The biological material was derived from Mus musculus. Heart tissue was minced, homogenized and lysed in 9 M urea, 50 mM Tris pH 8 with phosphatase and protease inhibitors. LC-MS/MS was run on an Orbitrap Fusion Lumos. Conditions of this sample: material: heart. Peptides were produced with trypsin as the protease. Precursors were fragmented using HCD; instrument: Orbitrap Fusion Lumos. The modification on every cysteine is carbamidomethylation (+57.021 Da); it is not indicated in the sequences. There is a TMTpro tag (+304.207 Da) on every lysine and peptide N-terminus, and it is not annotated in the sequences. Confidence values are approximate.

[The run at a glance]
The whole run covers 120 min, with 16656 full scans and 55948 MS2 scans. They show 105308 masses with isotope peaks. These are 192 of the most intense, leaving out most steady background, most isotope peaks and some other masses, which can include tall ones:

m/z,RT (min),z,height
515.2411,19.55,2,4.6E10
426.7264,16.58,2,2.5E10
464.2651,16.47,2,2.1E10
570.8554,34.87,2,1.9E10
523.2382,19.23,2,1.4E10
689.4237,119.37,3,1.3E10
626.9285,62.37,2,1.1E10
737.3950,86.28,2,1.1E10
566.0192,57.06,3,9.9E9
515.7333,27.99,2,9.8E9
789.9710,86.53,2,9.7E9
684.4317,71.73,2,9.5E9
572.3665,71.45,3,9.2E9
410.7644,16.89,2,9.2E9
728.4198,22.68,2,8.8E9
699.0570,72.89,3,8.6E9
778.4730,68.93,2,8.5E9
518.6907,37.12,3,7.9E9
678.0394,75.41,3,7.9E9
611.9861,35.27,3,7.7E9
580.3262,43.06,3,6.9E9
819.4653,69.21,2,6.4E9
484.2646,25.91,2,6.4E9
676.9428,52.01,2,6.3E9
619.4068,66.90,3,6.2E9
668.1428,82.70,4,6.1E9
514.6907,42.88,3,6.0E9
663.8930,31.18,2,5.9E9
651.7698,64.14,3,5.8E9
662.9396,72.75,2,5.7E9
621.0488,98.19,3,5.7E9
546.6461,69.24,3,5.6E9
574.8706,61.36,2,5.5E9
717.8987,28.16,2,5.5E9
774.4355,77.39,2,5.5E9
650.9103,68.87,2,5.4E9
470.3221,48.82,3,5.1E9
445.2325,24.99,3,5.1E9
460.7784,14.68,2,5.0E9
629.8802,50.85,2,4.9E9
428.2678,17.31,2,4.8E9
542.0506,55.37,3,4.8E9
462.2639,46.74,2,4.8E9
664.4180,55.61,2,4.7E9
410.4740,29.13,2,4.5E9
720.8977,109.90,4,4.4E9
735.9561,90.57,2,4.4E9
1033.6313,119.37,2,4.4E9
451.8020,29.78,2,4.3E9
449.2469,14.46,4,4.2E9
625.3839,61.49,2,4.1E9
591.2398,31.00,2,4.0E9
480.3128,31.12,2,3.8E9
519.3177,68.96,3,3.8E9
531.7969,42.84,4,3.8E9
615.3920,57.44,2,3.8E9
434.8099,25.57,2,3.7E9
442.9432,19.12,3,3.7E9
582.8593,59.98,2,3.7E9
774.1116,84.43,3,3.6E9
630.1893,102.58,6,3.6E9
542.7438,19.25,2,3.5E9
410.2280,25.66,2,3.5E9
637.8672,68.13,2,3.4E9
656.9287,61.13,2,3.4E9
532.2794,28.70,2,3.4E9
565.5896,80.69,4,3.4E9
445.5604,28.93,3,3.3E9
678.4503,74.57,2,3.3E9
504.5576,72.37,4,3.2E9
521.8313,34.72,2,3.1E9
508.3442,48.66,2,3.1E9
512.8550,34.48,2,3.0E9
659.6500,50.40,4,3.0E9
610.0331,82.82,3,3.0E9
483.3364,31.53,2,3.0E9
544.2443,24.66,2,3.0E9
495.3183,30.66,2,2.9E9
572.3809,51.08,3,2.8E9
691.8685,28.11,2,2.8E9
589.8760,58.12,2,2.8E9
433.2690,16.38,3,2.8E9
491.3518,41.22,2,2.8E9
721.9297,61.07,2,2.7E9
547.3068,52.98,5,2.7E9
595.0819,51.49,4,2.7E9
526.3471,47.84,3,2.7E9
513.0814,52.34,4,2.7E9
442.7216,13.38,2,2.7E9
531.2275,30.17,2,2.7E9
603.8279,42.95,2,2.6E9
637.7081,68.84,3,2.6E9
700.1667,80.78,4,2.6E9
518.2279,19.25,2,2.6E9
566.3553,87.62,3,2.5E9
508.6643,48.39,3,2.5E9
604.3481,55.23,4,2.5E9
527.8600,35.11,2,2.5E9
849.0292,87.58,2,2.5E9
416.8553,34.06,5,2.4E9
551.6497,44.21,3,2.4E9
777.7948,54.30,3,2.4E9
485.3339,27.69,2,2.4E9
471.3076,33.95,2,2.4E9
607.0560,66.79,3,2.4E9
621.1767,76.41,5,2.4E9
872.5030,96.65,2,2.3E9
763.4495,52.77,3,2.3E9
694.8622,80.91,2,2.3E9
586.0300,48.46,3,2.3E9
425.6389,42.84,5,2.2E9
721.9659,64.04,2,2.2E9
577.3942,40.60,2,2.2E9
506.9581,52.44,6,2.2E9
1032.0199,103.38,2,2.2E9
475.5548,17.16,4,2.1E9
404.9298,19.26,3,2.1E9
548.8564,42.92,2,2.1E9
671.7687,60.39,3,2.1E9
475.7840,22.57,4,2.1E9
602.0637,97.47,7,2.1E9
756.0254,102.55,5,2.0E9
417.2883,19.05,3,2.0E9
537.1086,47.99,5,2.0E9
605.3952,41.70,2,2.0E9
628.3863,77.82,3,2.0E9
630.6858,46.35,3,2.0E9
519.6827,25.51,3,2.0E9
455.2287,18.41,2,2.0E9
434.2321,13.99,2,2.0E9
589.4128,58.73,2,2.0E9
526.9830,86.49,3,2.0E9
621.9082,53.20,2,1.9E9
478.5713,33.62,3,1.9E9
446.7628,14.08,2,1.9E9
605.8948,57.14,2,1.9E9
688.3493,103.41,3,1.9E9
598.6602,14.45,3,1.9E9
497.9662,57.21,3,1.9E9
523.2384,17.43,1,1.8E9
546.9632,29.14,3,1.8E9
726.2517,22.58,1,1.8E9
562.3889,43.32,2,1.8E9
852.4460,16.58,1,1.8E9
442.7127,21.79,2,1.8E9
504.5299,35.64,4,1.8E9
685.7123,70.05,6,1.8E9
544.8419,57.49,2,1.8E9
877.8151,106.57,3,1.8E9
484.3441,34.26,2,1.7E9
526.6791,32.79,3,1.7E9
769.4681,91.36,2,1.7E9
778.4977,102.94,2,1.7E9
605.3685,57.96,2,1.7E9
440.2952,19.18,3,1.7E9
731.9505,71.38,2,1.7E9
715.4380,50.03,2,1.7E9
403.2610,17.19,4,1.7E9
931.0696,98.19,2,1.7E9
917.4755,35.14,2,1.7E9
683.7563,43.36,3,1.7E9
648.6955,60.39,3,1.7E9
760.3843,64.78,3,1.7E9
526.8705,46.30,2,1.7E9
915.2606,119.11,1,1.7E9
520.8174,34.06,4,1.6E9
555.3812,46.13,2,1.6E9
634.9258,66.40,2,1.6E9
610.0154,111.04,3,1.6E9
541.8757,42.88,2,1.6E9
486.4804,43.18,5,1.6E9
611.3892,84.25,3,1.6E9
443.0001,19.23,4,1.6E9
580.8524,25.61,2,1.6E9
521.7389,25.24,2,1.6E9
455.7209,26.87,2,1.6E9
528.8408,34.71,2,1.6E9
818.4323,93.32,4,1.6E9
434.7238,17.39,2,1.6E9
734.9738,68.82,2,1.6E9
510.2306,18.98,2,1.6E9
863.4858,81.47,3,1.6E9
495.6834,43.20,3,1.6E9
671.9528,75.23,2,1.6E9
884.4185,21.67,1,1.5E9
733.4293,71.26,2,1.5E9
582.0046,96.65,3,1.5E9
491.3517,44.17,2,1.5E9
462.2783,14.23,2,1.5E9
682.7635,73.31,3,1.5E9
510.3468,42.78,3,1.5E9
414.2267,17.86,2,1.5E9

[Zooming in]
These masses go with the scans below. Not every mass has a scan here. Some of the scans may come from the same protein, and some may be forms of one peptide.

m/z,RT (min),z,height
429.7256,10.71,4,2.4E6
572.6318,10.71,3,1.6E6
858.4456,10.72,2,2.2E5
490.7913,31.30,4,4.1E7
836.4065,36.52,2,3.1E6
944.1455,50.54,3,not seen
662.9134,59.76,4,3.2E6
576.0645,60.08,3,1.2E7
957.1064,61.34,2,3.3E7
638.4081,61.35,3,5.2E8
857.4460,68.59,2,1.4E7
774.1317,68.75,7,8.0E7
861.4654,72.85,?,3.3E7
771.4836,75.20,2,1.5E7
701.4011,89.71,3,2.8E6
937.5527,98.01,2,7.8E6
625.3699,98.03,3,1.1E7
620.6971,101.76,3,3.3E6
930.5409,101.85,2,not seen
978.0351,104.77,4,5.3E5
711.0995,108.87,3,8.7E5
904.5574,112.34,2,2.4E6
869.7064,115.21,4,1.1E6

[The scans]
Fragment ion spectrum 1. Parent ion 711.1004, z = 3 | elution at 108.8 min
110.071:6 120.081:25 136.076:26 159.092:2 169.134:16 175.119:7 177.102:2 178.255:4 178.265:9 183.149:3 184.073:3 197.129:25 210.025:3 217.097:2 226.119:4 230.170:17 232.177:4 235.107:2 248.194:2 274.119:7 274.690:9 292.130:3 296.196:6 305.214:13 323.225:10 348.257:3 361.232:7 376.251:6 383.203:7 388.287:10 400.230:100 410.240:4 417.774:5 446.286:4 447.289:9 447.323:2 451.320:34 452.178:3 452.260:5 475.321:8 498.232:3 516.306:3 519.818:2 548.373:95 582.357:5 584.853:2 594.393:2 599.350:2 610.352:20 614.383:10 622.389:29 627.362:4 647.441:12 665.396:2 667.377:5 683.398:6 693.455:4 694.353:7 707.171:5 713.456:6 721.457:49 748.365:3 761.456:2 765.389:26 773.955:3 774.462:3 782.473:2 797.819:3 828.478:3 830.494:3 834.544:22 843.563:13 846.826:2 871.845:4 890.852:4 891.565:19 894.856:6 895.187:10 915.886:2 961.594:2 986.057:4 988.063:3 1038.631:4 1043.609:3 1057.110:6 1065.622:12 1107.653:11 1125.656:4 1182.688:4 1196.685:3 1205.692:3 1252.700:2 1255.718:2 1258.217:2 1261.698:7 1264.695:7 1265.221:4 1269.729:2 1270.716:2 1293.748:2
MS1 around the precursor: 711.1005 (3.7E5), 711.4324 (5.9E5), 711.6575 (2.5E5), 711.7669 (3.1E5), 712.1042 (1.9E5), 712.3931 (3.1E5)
Assigned peaks:
  451.32 y1 +K
  548.37 y2 +P
  274.69 y2++
  647.44 y3 +V
  843.56 y5 +PV
  475.32 b2 +GI
  622.39 b3 +F
  721.46 b4 +V
  834.54 b5 +I
  891.57 b6 +G
  1038.63 b7 +F
  1125.66 b8 +S
  1107.65 b8-H2O
  1270.72 b9-H2O
  447.32 a2
  594.39 a3
  169.13 internal-PV-CO
  197.13 internal-PV
  217.10 internal-FS-H2O
  235.11 internal-FS
  274.12 internal-GFS-H2O
  292.13 internal-GFS
  296.20 internal-PVV
  120.08 immonium F
  136.08 immonium Y
  305.21 whole tag
Assignment: GIFVIGFSYPVVPK - 0.99

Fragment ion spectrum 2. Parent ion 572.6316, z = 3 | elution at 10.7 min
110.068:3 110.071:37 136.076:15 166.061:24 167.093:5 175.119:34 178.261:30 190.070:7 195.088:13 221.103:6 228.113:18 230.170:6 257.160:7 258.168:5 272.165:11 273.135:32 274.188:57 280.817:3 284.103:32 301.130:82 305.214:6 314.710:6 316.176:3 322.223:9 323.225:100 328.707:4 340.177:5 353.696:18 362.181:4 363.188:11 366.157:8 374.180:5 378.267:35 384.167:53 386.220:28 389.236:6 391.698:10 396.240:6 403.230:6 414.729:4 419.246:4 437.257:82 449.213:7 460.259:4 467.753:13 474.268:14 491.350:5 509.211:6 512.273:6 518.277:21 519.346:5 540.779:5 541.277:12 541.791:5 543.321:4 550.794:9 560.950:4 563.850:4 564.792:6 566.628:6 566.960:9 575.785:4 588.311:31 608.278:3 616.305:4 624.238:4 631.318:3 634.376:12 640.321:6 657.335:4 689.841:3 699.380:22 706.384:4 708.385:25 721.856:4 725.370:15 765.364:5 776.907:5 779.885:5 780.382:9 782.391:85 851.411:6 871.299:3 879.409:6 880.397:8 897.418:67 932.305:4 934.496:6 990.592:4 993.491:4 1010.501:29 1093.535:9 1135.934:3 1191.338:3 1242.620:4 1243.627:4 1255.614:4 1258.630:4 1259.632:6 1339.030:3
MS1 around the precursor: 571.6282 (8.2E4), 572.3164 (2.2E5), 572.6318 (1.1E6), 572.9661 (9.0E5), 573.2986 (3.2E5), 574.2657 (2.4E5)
Assigned peaks:
  175.12 y1 +R
  274.19 y2 +V
  403.23 y3 +E
  474.27 y4 +A
  588.31 y5 +N
  725.37 y6 +H
  363.19 y6++
  782.39 y7 +G
  391.70 y7++
  897.42 y8 +N[+0.9840]
  449.21 y8++
  1010.50 y9 +I
  706.38 b3 +YHT
  353.70 b3++
  934.50 b5 +IN[+0.9840]
  467.75 b5++
  564.79 b7++ +GH
  1242.62 b8 +N
  657.34 b9++ +A
  721.86 b10++ +E
  257.16 y2-NH3
  765.36 y7-NH3
  879.41 y8-H2O
  880.40 y8-NH3
  1093.54 y10-H2O
  566.63 parent-H2O+++
  566.96 parent-NH3+++
  110.07 immonium H
  136.08 immonium Y
  305.21 whole tag
  1243.63 b8 13C
Assignment: YHTIN[+0.9840]GHNAEVR - 0.99

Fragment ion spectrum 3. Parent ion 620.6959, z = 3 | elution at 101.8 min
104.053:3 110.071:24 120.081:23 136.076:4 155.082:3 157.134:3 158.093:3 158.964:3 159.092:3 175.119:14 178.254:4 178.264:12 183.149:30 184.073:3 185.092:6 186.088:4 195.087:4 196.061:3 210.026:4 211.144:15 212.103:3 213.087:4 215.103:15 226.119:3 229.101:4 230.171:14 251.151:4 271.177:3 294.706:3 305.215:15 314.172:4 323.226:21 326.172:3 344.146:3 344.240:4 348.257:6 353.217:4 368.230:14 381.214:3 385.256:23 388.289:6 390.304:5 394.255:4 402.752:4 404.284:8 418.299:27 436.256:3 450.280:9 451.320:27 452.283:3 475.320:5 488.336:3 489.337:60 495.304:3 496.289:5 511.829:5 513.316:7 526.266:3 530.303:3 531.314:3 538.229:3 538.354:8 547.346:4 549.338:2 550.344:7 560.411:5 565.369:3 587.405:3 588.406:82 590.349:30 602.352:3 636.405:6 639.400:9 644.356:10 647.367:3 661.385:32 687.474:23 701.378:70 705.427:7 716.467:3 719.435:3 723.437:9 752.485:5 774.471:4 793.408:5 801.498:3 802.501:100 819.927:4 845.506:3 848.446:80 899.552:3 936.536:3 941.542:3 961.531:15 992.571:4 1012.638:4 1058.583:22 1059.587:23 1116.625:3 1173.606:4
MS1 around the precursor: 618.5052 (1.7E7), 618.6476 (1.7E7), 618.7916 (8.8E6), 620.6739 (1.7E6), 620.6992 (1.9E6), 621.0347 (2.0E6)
Assigned peaks:
  175.12 y1 +R
  385.26 y3 +PI
  513.32 y4 +Q
  644.36 y5 +M
  701.38 y6 +G
  848.45 y7 +F
  961.53 y8 +L
  1058.58 y9 +P
  1173.61 y10 +D
  418.30 b1 +L
  489.34 b2 +A
  588.41 b3 +V
  687.47 b4 +V
  802.50 b5 +D
  899.55 b6 +P
  1012.64 b7 +L
  158.09 y1-NH3
  271.18 y2-NH3
  368.23 y3-NH3
  495.30 y4-H2O
  496.29 y4-NH3
  314.17 y5-NH3++
  390.30 a1
  560.41 a3
  183.15 internal-PL-CO
  185.09 internal-DP-CO
  211.14 internal-PL
  213.09 internal-DP
  215.10 internal-VD
  226.12 internal-QP
  326.17 internal-DPL
  104.05 immonium M
  120.08 immonium F
  305.22 whole tag
  1059.59 y9 13C
Assignment: LAVVDPLFGMQPIR - 0.99

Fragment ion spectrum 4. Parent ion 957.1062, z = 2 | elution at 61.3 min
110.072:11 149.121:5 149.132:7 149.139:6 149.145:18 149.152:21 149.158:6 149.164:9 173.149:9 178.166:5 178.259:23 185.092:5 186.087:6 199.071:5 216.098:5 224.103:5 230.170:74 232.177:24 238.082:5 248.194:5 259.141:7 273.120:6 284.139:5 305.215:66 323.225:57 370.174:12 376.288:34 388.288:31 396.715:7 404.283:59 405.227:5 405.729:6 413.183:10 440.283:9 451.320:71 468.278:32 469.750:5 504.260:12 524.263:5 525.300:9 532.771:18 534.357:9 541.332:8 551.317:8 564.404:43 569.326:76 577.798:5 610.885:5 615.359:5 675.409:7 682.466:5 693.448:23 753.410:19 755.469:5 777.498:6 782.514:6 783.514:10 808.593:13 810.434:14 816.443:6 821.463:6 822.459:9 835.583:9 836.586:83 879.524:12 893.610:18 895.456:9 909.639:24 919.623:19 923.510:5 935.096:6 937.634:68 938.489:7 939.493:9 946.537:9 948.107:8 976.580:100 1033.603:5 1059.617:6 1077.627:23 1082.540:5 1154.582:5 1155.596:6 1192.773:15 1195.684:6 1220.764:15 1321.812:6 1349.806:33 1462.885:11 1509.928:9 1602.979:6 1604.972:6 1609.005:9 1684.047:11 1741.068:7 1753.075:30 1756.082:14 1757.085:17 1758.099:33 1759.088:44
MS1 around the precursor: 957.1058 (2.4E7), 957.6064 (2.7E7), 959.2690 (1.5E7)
Assigned peaks:
  451.32 y1 +K
  564.40 y2 +L
  693.45 y3 +E
  879.52 y4 +W
  976.58 y5 +P
  1077.63 y6 +T
  1509.93 y7 +K
  755.47 y7++
  404.28 b1 +V
  836.59 b2 +K
  937.63 b3 +T
  1220.76 b5 +PW
  610.89 b5++
  1349.81 b6 +E
  675.41 b6++
  1462.89 b7 +L
  1059.62 y6-H2O
  919.62 b3-H2O
  376.29 a1
  808.59 a2
  909.64 a3
  1192.77 a5
  1321.81 a6
  948.11 parent-H2O++
  413.18 internal-PWE
  305.22 whole tag
Assignment: VKTPWELK - 0.99

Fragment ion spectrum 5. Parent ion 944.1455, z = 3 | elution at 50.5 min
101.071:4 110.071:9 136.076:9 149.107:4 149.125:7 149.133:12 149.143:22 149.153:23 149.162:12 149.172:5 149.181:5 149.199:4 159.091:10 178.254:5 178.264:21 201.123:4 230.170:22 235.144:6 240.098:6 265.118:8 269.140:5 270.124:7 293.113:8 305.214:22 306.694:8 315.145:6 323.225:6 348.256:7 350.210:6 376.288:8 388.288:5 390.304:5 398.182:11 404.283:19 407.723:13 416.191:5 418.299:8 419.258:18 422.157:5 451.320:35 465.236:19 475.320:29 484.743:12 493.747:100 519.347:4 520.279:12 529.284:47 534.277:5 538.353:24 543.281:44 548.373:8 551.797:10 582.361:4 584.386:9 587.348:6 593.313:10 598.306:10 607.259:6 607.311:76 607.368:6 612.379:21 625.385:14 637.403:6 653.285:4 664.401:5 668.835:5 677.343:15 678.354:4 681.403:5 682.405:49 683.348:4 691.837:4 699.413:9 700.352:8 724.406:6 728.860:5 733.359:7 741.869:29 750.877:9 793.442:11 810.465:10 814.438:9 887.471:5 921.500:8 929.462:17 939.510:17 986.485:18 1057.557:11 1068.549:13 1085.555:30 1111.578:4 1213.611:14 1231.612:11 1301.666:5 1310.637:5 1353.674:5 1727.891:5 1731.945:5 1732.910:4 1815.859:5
Assigned peaks:
  451.32 y1 +K
  538.35 y2 +S
  625.39 y3 +S
  682.41 y4 +G
  810.47 y5 +Q
  939.51 y6 +E
  1068.55 y7 +E
  1231.61 y8 +Y
  404.28 b1 +V
  475.32 b2 +A
  612.38 b3 +H
  306.69 b3++
  699.41 b4 +S
  350.21 b4++
  814.44 b5 +D
  407.72 b5++
  929.46 b6 +D
  465.24 b6++
  986.49 b7 +G
  493.75 b7++
  1085.56 b8 +V
  543.28 b8++
  1213.61 b9 +Q
  607.31 b9++
  700.35 b10++ +W
  750.88 b11++ +T
  664.40 y4-H2O
  793.44 y5-NH3
  921.50 y6-H2O
  681.40 b4-H2O
  484.74 b7-H2O++
  534.28 b8-H2O++
  598.31 b9-H2O++
  691.84 b10-NH3++
  741.87 b11-H2O++
  376.29 a1
  584.39 a3
  1057.56 a8
  201.12 internal-TV
  265.12 internal-YE-CO
  293.11 internal-YE
  315.15 internal-QW
  398.18 internal-QWT-H2O
  416.19 internal-QWT
  422.16 internal-YEE
  101.07 immonium Q
  110.07 immonium H
  136.08 immonium Y
  159.09 immonium W
  305.21 whole tag
Assignment: VAHSDDGVQWTVYEEQGSSK - 0.99

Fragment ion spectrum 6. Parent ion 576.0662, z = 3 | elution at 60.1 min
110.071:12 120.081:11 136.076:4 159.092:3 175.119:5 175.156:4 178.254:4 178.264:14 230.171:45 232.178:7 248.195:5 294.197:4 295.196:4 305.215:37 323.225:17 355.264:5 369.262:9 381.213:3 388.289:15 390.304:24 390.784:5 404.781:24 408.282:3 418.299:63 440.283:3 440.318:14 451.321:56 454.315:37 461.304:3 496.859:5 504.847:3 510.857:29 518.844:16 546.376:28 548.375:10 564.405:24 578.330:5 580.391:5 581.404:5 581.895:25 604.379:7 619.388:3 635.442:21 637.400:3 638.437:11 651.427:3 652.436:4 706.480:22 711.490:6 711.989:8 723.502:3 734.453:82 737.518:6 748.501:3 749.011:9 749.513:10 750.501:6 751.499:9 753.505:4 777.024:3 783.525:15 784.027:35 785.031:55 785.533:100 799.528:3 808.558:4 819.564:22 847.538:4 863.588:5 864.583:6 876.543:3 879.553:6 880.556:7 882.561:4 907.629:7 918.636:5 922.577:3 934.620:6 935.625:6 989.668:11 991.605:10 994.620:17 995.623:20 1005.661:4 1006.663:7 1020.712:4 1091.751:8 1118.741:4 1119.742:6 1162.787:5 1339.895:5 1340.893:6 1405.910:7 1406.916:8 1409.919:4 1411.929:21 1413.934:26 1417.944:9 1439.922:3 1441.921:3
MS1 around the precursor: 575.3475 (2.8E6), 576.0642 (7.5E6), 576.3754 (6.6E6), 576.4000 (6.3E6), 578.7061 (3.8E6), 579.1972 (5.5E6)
Assigned peaks:
  451.32 y1 +K
  564.41 y2 +L
  635.44 y3 +A
  706.48 y4 +A
  819.56 y5 +L
  918.64 y6 +V
  989.67 y7 +A
  737.52 b1 +K
  369.26 b1++
  808.56 b2 +A
  404.78 b2++
  907.63 b3 +V
  454.32 b3++
  1020.71 b4 +L
  510.86 b4++
  1091.75 b5 +A
  546.38 b5++
  1162.79 b6 +A
  581.90 b6++
  638.44 b7++ +L
  863.59 parent++
  305.22 whole tag
Assignment: KAVLAALK - 0.99

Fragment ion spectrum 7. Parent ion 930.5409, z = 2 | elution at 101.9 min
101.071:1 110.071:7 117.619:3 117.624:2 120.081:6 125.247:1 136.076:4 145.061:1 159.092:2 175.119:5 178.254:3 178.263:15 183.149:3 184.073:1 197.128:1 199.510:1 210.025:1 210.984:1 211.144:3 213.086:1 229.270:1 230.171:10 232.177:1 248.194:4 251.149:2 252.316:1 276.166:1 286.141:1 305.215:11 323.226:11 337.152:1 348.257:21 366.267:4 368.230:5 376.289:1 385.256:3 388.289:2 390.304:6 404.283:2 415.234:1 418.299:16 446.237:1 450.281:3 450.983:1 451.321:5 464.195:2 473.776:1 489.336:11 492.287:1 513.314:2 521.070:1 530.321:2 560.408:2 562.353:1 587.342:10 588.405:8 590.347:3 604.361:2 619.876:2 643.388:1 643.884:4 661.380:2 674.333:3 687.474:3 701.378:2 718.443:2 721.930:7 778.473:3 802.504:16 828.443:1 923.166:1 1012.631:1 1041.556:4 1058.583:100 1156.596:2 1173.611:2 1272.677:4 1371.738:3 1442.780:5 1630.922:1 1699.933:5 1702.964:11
Same neutral mass as scan 3, at another charge and at about the same time. The peaks in common include scan 3's b5, b7, y1, y3, y4, y6, y9 and y10.
Assigned peaks:
  175.12 y1 +R
  385.26 y3 +PI
  513.31 y4 +Q
  701.38 y6 +GM
  1058.58 y9 +PLF
  1173.61 y10 +D
  1272.68 y11 +V
  1371.74 y12 +V
  1442.78 y13 +A
  418.30 b1 +L
  489.34 b2 +A
  588.41 b3 +V
  687.47 b4 +V
  802.50 b5 +D
  1012.63 b7 +PL
  368.23 y3-NH3
  1041.56 y9-NH3
  390.30 a1
  560.41 a3
  183.15 internal-PL-CO
  211.14 internal-PL
  213.09 internal-DP
  415.23 internal-PLFG
  464.20 internal-FGMQ
  674.33 internal-PLFGMQ
  101.07 immonium Q
  120.08 immonium F
  305.22 whole tag
Assignment: LAVVDPLFGMQPIR - 0.99

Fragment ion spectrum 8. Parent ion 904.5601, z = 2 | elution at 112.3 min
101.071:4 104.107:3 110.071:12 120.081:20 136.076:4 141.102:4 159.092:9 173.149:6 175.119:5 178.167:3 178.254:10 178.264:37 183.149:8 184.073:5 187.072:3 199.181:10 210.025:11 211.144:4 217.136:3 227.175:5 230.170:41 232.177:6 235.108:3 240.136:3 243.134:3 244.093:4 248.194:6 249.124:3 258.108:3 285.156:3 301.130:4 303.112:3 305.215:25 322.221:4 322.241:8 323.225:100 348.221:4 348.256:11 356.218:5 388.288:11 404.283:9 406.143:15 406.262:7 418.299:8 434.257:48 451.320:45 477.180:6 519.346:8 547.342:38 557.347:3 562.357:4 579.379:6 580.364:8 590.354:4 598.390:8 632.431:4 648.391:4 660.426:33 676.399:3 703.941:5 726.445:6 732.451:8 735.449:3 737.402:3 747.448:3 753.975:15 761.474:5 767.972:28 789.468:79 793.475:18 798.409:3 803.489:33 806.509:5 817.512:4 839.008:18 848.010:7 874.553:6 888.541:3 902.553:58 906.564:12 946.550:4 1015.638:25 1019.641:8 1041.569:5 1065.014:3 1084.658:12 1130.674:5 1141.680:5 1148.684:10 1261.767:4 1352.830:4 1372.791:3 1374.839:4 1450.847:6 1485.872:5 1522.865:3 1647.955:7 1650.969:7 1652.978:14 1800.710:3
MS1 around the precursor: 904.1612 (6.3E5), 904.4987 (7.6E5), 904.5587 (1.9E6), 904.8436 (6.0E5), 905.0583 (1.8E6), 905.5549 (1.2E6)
Assigned peaks:
  451.32 y1 +K
  793.48 y5
  906.56 y6 +I
  1019.64 y7 +I
  1148.68 y8 +E
  1261.77 y9 +L
  434.26 b1 +E
  547.34 b2 +L
  660.43 b3 +L
  789.47 b4 +E
  902.55 b5 +I
  1015.64 b6 +I
  888.54 y6-H2O
  1130.67 y8-H2O
  406.26 a1
  519.35 a2
  632.43 a3
  761.47 a4
  874.55 a5
  356.22 internal-LLE
  305.22 whole tag
Assignment: ELLEIIGGLDK - 0.75

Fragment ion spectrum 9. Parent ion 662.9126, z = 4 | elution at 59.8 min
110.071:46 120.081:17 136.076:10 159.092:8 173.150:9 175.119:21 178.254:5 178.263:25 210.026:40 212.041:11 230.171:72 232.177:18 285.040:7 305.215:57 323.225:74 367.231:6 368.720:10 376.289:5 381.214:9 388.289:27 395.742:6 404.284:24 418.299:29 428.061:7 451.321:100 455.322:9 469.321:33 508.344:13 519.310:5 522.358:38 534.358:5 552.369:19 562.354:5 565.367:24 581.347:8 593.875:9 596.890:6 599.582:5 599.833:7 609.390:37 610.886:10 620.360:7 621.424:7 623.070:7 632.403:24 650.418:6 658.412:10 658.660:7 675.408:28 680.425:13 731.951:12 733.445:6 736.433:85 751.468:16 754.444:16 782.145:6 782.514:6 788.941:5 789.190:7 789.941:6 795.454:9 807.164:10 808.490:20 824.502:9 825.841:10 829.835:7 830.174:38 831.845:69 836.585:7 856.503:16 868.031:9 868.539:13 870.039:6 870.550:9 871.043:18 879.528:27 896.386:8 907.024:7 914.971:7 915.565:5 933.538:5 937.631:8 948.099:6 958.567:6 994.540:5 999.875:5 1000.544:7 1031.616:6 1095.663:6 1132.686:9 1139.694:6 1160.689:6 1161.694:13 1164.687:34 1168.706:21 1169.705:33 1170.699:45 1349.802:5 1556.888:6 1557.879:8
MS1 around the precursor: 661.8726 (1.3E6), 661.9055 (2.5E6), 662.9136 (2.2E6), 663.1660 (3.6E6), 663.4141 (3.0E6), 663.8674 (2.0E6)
Relative to scan 4, the neutral mass is about 735.42 Da heavier. Recurring here: scan 4's b1, b2, b3, b5++, b6, b6++ and y1.
Assigned peaks:
  451.32 y1 +K
  552.37 y2 +T
  754.44 y3 +W[+15.9949]
  593.88 y4++ +K
  650.42 y5++ +L
  856.50 y8++ +PWE
  907.02 y9++ +T
  404.28 b1 +V
  836.59 b2 +K
  937.63 b3 +T
  469.32 b3++
  610.89 b5++ +PW
  1349.80 b6 +E
  675.41 b6++
  731.95 b7++ +L
  948.10 b8++ +K
  632.40 b8+++
  733.45 b10+++ +W[+15.9949]T
  534.36 y2-H2O
  736.43 y3-H2O
  368.72 y3-H2O++
  376.29 a1
  658.41 parent-H2O++++
  658.66 parent-NH3++++
  958.57 internal-PWELK
  159.09 immonium W
  305.22 whole tag
Assignment: VKTPWELKW[+15.9949]TK - 0.90

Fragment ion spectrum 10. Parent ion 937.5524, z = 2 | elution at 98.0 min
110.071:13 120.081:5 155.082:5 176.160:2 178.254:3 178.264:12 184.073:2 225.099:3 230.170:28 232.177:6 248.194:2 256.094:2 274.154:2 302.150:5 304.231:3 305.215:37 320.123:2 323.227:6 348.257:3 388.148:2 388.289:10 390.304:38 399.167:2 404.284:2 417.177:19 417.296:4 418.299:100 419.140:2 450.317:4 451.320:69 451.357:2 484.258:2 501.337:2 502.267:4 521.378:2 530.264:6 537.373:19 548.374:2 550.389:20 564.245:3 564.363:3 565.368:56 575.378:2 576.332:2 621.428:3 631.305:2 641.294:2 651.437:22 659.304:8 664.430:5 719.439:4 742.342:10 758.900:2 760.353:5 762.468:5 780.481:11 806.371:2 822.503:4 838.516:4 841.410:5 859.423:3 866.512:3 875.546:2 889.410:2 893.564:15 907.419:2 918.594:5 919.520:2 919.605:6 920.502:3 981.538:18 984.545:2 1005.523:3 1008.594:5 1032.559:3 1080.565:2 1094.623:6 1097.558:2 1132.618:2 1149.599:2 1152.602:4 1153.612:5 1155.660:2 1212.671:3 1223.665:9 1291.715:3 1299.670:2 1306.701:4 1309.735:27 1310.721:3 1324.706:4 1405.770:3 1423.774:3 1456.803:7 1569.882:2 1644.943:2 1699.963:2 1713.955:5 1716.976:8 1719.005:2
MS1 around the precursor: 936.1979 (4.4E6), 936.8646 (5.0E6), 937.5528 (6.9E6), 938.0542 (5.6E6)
Assigned peaks:
  451.32 y1 +K
  550.39 y2 +V
  651.44 y3 +T
  780.48 y4 +E
  893.56 y5 +L
  1008.59 y6 +D
  1155.66 y7 +F
  1212.67 y8 +G
  1309.74 y9 +P
  1456.80 y10 +F
  418.30 b1 +L
  565.37 b2 +F
  719.44 b4 +PG
  866.51 b5 +F
  981.54 b6 +D
  1094.62 b7 +L
  1223.67 b8 +E
  1324.71 b9 +T
  1423.77 b10 +V
  762.47 y4-H2O
  875.55 y5-H2O
  1291.72 y9-H2O
  1306.70 b9-H2O
  1405.77 b10-H2O
  390.30 a1
  537.37 a2
  838.52 a5
  155.08 internal-PG
  302.15 internal-FPG
  320.12 internal-GFD
  417.18 internal-PGFD
  530.26 internal-PGFDL
  659.30 internal-PGFDLE
  120.08 immonium F
  305.22 whole tag
Assignment: LFPGFDLETVK - 0.99

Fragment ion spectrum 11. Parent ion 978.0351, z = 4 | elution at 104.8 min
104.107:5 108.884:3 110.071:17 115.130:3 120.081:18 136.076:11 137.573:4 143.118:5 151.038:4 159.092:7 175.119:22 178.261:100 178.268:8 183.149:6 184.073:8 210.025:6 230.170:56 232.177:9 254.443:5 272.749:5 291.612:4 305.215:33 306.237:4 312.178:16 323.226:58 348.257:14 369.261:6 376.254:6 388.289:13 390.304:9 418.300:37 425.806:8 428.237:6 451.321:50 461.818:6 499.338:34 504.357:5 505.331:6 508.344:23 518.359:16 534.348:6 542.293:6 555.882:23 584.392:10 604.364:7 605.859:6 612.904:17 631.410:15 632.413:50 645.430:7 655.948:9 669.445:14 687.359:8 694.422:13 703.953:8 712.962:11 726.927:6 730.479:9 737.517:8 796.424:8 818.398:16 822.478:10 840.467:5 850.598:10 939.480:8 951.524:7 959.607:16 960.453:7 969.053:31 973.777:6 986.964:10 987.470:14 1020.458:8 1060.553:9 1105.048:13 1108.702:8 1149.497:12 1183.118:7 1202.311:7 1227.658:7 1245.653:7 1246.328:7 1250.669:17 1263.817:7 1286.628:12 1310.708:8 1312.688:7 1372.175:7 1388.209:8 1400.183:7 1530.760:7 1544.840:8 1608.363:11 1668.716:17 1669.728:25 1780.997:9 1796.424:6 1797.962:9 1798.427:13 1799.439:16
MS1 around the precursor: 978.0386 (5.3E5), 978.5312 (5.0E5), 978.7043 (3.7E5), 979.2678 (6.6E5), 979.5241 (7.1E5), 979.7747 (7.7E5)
Assigned peaks:
  451.32 y1 +K
  508.34 y2 +G
  694.42 y3 +W
  822.48 y4 +Q
  951.52 y5 +E
  939.48 y12++
  1105.05 y15++ +TTE
  1286.63 y18++ +SFE
  1400.18 y21++ +GGL
  737.52 b1 +K
  369.26 b1++
  850.60 b2 +L
  425.81 b2++
  499.34 b3++ +F
  555.88 b4++ +I
  584.39 b5++ +G
  612.90 b6++ +G
  669.45 b7++ +L
  712.96 b8++ +S
  1608.36 b22++
  1530.76 y9-H2O
  703.95 b8-H2O++
  973.78 parent-NH3++++
  120.08 immonium F
  136.08 immonium Y
  159.09 immonium W
  305.22 whole tag
Assignment: KLFIGGLSFETTEESLRN[+0.9840]YYEQWGK - 0.55; alternatively KLFIGGLSFETTEESLRNYYEQWGK at M+1 - 0.25

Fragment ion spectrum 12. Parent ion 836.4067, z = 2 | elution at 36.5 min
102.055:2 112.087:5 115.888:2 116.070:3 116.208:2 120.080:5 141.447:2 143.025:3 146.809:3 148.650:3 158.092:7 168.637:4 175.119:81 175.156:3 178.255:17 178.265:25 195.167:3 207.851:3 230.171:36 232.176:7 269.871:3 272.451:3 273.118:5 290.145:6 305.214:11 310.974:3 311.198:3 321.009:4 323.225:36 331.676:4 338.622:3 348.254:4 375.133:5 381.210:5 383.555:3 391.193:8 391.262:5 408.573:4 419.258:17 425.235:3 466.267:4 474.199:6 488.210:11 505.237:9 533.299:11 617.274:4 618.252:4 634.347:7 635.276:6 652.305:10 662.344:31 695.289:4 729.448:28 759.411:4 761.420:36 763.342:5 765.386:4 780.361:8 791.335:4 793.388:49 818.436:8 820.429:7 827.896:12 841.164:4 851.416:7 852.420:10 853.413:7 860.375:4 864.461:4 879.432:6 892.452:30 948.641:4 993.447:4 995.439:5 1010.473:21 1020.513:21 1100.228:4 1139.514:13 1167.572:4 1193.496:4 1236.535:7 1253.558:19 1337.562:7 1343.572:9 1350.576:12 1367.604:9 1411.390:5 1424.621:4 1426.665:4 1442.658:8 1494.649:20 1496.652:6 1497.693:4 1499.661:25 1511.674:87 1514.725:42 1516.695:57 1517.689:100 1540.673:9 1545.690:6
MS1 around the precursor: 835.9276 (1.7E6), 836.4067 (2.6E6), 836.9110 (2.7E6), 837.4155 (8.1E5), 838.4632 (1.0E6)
Assigned peaks:
  175.12 y1 +R
  290.15 y2 +D
  391.19 y3 +T
  505.24 y4 +N
  652.31 y5 +F
  780.36 y6 +Q
  879.43 y7 +V
  1010.47 y8 +M
  1139.51 y9 +E
  1253.56 y10 +N
  419.26 b1 +N
  533.30 b2 +N
  662.34 b3 +E
  793.39 b4 +M
  892.45 b5 +V
  1020.51 b6 +Q
  1167.57 b7 +F
  1497.69 b10 +NTD
  158.09 y1-NH3
  273.12 y2-NH3
  488.21 y4-NH3
  635.28 y5-NH3
  763.34 y6-NH3
  993.45 y8-NH3
  1236.54 y10-NH3
  391.26 a1
  634.35 a3
  765.39 a4
  864.46 a5
  827.90 parent-NH3++
  375.13 internal-NEM
  474.20 internal-NEMV
  102.06 immonium E
  112.09 immonium R-NH3
  120.08 immonium F
  305.21 whole tag
Assignment: NNEMVQFNTDR - 0.99

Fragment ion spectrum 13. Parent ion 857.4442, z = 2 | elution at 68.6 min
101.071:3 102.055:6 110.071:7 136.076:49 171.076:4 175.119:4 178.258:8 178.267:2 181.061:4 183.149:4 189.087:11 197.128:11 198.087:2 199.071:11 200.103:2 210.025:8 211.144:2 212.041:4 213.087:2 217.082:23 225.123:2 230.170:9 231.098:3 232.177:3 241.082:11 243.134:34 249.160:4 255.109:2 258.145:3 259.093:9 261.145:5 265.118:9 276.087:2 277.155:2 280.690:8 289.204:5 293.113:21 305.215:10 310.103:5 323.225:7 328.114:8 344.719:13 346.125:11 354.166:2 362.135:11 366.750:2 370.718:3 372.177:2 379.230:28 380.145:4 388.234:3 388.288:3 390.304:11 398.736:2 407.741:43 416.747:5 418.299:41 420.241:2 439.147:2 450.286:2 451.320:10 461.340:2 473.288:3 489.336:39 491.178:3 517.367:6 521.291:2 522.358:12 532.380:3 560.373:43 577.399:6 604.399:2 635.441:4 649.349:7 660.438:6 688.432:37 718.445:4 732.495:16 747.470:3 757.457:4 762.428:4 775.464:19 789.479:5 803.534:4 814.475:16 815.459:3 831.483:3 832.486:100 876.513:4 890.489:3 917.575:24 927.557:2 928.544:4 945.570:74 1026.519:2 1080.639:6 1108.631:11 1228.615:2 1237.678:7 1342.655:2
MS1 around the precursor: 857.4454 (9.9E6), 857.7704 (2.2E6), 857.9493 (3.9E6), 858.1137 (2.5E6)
Assigned peaks:
  261.15 y2 +EL
  418.30 b1 +L
  489.34 b2 +A
  560.37 b3 +A
  688.43 b4 +Q
  775.46 b5 +S
  832.49 b6 +G
  945.57 b7 +L
  1108.63 b8 +Y
  1237.68 b9 +E
  243.13 y2-H2O
  372.18 y3-H2O
  757.46 b5-H2O
  814.48 b6-H2O
  815.46 b6-NH3
  927.56 b7-H2O
  928.54 b7-NH3
  390.30 a1
  461.34 a2
  532.38 a3
  660.44 a4
  747.47 a5
  917.58 a7
  1080.64 a8
  189.09 internal-ES-CO
  199.07 internal-ES-H2O
  200.10 internal-AQ
  217.08 internal-ES
  231.10 internal-EE-CO
  241.08 internal-EE-H2O
  249.16 internal-LY-CO
  258.15 internal-SGL
  259.09 internal-EE
  265.12 internal-YE-CO
  277.16 internal-LY
  293.11 internal-YE
  328.11 internal-ESE-H2O
  346.13 internal-ESE
  362.14 internal-YES-H2O
  380.15 internal-YES
  101.07 immonium Q
  102.06 immonium E
  136.08 immonium Y
  305.22 whole tag
Assignment: LAAQSGLYESEEL - 0.99

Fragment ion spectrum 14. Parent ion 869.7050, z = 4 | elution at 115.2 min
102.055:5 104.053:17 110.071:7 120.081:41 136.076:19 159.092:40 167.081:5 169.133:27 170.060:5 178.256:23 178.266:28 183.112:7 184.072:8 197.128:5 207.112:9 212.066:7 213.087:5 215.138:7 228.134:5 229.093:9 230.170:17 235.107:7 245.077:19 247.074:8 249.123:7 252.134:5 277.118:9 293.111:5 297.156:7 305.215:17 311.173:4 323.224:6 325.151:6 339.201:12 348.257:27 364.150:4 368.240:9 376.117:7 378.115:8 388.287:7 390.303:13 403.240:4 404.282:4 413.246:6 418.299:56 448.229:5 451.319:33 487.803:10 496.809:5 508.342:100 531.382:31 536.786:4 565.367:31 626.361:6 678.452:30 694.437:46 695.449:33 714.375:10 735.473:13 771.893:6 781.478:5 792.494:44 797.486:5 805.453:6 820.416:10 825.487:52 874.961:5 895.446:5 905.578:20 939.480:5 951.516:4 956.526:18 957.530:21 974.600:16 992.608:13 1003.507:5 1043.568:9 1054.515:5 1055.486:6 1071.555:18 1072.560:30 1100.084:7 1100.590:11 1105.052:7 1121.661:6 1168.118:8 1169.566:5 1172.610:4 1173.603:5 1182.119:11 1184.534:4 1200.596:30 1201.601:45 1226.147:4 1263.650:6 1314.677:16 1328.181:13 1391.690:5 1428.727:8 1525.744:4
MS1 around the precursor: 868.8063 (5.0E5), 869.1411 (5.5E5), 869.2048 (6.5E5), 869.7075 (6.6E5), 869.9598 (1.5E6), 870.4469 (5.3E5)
Assigned peaks:
  451.32 y1 +K
  508.34 y2 +G
  951.52 y5 +EQW
  1391.69 y8 +NYY
  1003.51 y13++
  895.45 y19+++
  418.30 b1 +L
  565.37 b2 +F
  678.45 b3 +I
  735.47 b4 +G
  792.49 b5 +G
  905.58 b6 +L
  992.61 b7 +S
  1100.08 b17++
  339.20 y3-NH3++
  805.45 y4-NH3
  974.60 b7-H2O
  1121.66 b8-H2O
  1172.61 b18-H2O++
  390.30 a1
  228.13 internal-IGG
  364.15 internal-SFE
  102.06 immonium E
  120.08 immonium F
  136.08 immonium Y
  159.09 immonium W
  305.22 whole tag
  1100.59 b17++ 13C
Assignment: LFIGGLSFETTEESLRNYYEQWGK - 0.99

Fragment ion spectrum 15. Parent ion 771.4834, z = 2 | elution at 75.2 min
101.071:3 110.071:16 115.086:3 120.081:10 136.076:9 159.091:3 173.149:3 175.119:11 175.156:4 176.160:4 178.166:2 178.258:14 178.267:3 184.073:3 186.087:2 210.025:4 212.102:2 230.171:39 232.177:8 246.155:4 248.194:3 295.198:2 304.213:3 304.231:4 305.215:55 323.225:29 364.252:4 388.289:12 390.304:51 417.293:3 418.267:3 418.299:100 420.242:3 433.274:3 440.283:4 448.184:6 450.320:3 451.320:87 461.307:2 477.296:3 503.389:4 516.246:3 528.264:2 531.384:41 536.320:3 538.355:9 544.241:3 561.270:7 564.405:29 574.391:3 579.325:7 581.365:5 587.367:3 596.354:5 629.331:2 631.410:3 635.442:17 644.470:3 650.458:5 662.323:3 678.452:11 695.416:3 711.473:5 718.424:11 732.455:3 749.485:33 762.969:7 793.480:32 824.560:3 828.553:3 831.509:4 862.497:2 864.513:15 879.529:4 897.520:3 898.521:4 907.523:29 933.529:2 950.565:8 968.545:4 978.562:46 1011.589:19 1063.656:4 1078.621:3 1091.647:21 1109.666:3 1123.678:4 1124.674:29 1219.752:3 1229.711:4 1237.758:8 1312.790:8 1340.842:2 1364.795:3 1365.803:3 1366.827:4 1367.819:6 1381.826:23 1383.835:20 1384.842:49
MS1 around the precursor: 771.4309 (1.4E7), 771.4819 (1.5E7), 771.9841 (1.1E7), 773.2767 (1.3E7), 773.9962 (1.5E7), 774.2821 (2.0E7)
Assigned peaks:
  451.32 y1 +K
  564.41 y2 +I
  635.44 y3 +A
  749.49 y4 +N
  864.51 y5 +D
  1011.59 y6 +F
  1124.67 y7 +L
  418.30 b1 +I
  531.38 b2 +L
  678.45 b3 +F
  793.48 b4 +D
  907.52 b5 +N
  978.56 b6 +A
  1091.65 b7 +I
  732.46 y4-NH3
  390.30 a1
  503.39 a2
  650.46 a3
  879.53 a5
  950.57 a6
  1063.66 a7
  762.97 parent-NH3++
  186.09 internal-NA
  448.18 internal-FDNA
  120.08 immonium F
  305.22 whole tag
Assignment: ILFDNAIK - 0.99
Another precursor seems to contribute: LYHLFLK, charge 2, m/z 771.49; its peaks: b2 581.37, y3 711.47, b3 718.42, y4 824.56, b4 831.51

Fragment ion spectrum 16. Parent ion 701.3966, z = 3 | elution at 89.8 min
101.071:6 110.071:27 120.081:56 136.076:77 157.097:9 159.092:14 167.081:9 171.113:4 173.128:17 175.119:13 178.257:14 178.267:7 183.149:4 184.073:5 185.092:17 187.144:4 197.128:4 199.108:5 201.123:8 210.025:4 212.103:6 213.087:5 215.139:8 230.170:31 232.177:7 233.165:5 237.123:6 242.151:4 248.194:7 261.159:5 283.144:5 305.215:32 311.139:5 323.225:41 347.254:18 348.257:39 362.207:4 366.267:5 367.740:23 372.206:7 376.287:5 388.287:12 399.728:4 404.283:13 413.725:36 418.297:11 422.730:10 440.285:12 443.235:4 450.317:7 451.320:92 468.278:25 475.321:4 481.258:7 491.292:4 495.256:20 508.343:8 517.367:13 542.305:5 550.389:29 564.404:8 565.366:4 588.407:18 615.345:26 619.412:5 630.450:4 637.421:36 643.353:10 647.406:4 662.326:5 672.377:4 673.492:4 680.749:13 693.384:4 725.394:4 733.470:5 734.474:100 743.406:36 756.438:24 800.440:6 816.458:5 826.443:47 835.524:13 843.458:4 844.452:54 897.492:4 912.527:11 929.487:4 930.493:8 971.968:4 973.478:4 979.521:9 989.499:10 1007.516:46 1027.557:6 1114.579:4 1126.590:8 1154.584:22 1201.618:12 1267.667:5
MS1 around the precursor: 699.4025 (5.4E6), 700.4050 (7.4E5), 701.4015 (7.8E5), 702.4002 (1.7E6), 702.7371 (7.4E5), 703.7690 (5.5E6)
Assigned peaks:
  451.32 y1 +K
  550.39 y2 +V
  637.42 y3 +S
  734.47 y4 +P
  367.74 y4++
  835.52 y5 +T
  468.28 b1 +Y
  615.35 b2 +F
  743.41 b3 +Q
  844.45 b4 +T
  1007.52 b5 +Y
  1154.58 b6 +F
  1267.67 b7 +L
  619.41 y3-H2O
  725.39 b3-H2O
  826.44 b4-H2O
  989.50 b5-H2O
  440.29 a1
  816.46 a4
  979.52 a5
  1126.59 a6
  157.10 internal-PS-CO
  167.08 internal-PS-H2O
  171.11 internal-TP-CO
  185.09 internal-PS
  187.14 internal-LT-CO
  197.13 internal-LT-H2O
  199.11 internal-TP
  215.14 internal-LT
  233.17 internal-FL-CO
  261.16 internal-FL
  283.14 internal-YF-CO
  311.14 internal-YF
  362.21 internal-FLT
  101.07 immonium Q
  120.08 immonium F
  136.08 immonium Y
  305.22 whole tag
Assignment: YFQTYFLTPSVK - 0.99

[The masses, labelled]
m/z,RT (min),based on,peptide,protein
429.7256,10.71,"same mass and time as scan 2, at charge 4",YHTIN[+0.9840]GHNAEVR,Hnrnpa2b1
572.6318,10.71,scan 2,YHTIN[+0.9840]GHNAEVR,Hnrnpa2b1
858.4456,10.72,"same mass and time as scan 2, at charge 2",YHTIN[+0.9840]GHNAEVR,Hnrnpa2b1
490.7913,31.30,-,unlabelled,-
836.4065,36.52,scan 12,NNEMVQFNTDR,Myot
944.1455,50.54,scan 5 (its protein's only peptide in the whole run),VAHSDDGVQWTVYEEQGSSK,Mfge8 (rests on one peptide)
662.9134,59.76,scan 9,VKTPWELKW[+15.9949]TK,Mtatp8
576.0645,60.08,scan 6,KAVLAALK,Vars1
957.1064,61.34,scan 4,VKTPWELK,Mtatp8
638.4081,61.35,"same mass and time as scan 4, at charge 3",VKTPWELK,Mtatp8
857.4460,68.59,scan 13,LAAQSGLYESEEL,Myot
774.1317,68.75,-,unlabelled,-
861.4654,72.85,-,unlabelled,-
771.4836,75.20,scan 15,ILFDNAIK,Asns
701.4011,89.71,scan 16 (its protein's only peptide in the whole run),YFQTYFLTPSVK,Gnl1 (rests on one peptide)
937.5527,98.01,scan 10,LFPGFDLETVK,Asns
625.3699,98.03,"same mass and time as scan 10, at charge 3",LFPGFDLETVK,Asns
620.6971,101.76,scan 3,LAVVDPLFGMQPIR,Asns
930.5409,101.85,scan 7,LAVVDPLFGMQPIR,Asns
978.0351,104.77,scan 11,KLFIGGLSFETTEESLRN[+0.9840]YYEQWGK (uncertain),"Hnrnpa2b1, if the peptide is right"
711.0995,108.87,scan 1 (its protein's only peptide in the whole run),GIFVIGFSYPVVPK,Gcat (rests on one peptide)
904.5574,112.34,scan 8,ELLEIIGGLDK (uncertain),-
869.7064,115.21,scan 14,LFIGGLSFETTEESLRNYYEQWGK,Hnrnpa2b1

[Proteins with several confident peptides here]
- Scans 2 and 14: 2 peptides of Heterogeneous nuclear ribonucleoproteins A2/B1 (Hnrnpa2b1, O88569). These scans cover residues 23-46 and 174-185 of its 353 residues. Scan 11 may belong here too.
- Scans 3, 7, 10 and 15: 3 peptides of Asparagine synthetase [glutamine-hydrolyzing] (Asns, Q61024). These scans cover residues 50-63, 222-232 and 237-244 of its 561 residues.
- Scans 4 and 9: 2 peptides of ATP synthase F(0) complex subunit 8 (Mtatp8, P03930). These scans cover residues 47-57 of its 67 residues.
- Scans 12 and 13: 2 peptides of Myotilin (Myot, Q9JIF9). These scans cover residues 383-393 and 484-496 of its 496 residues.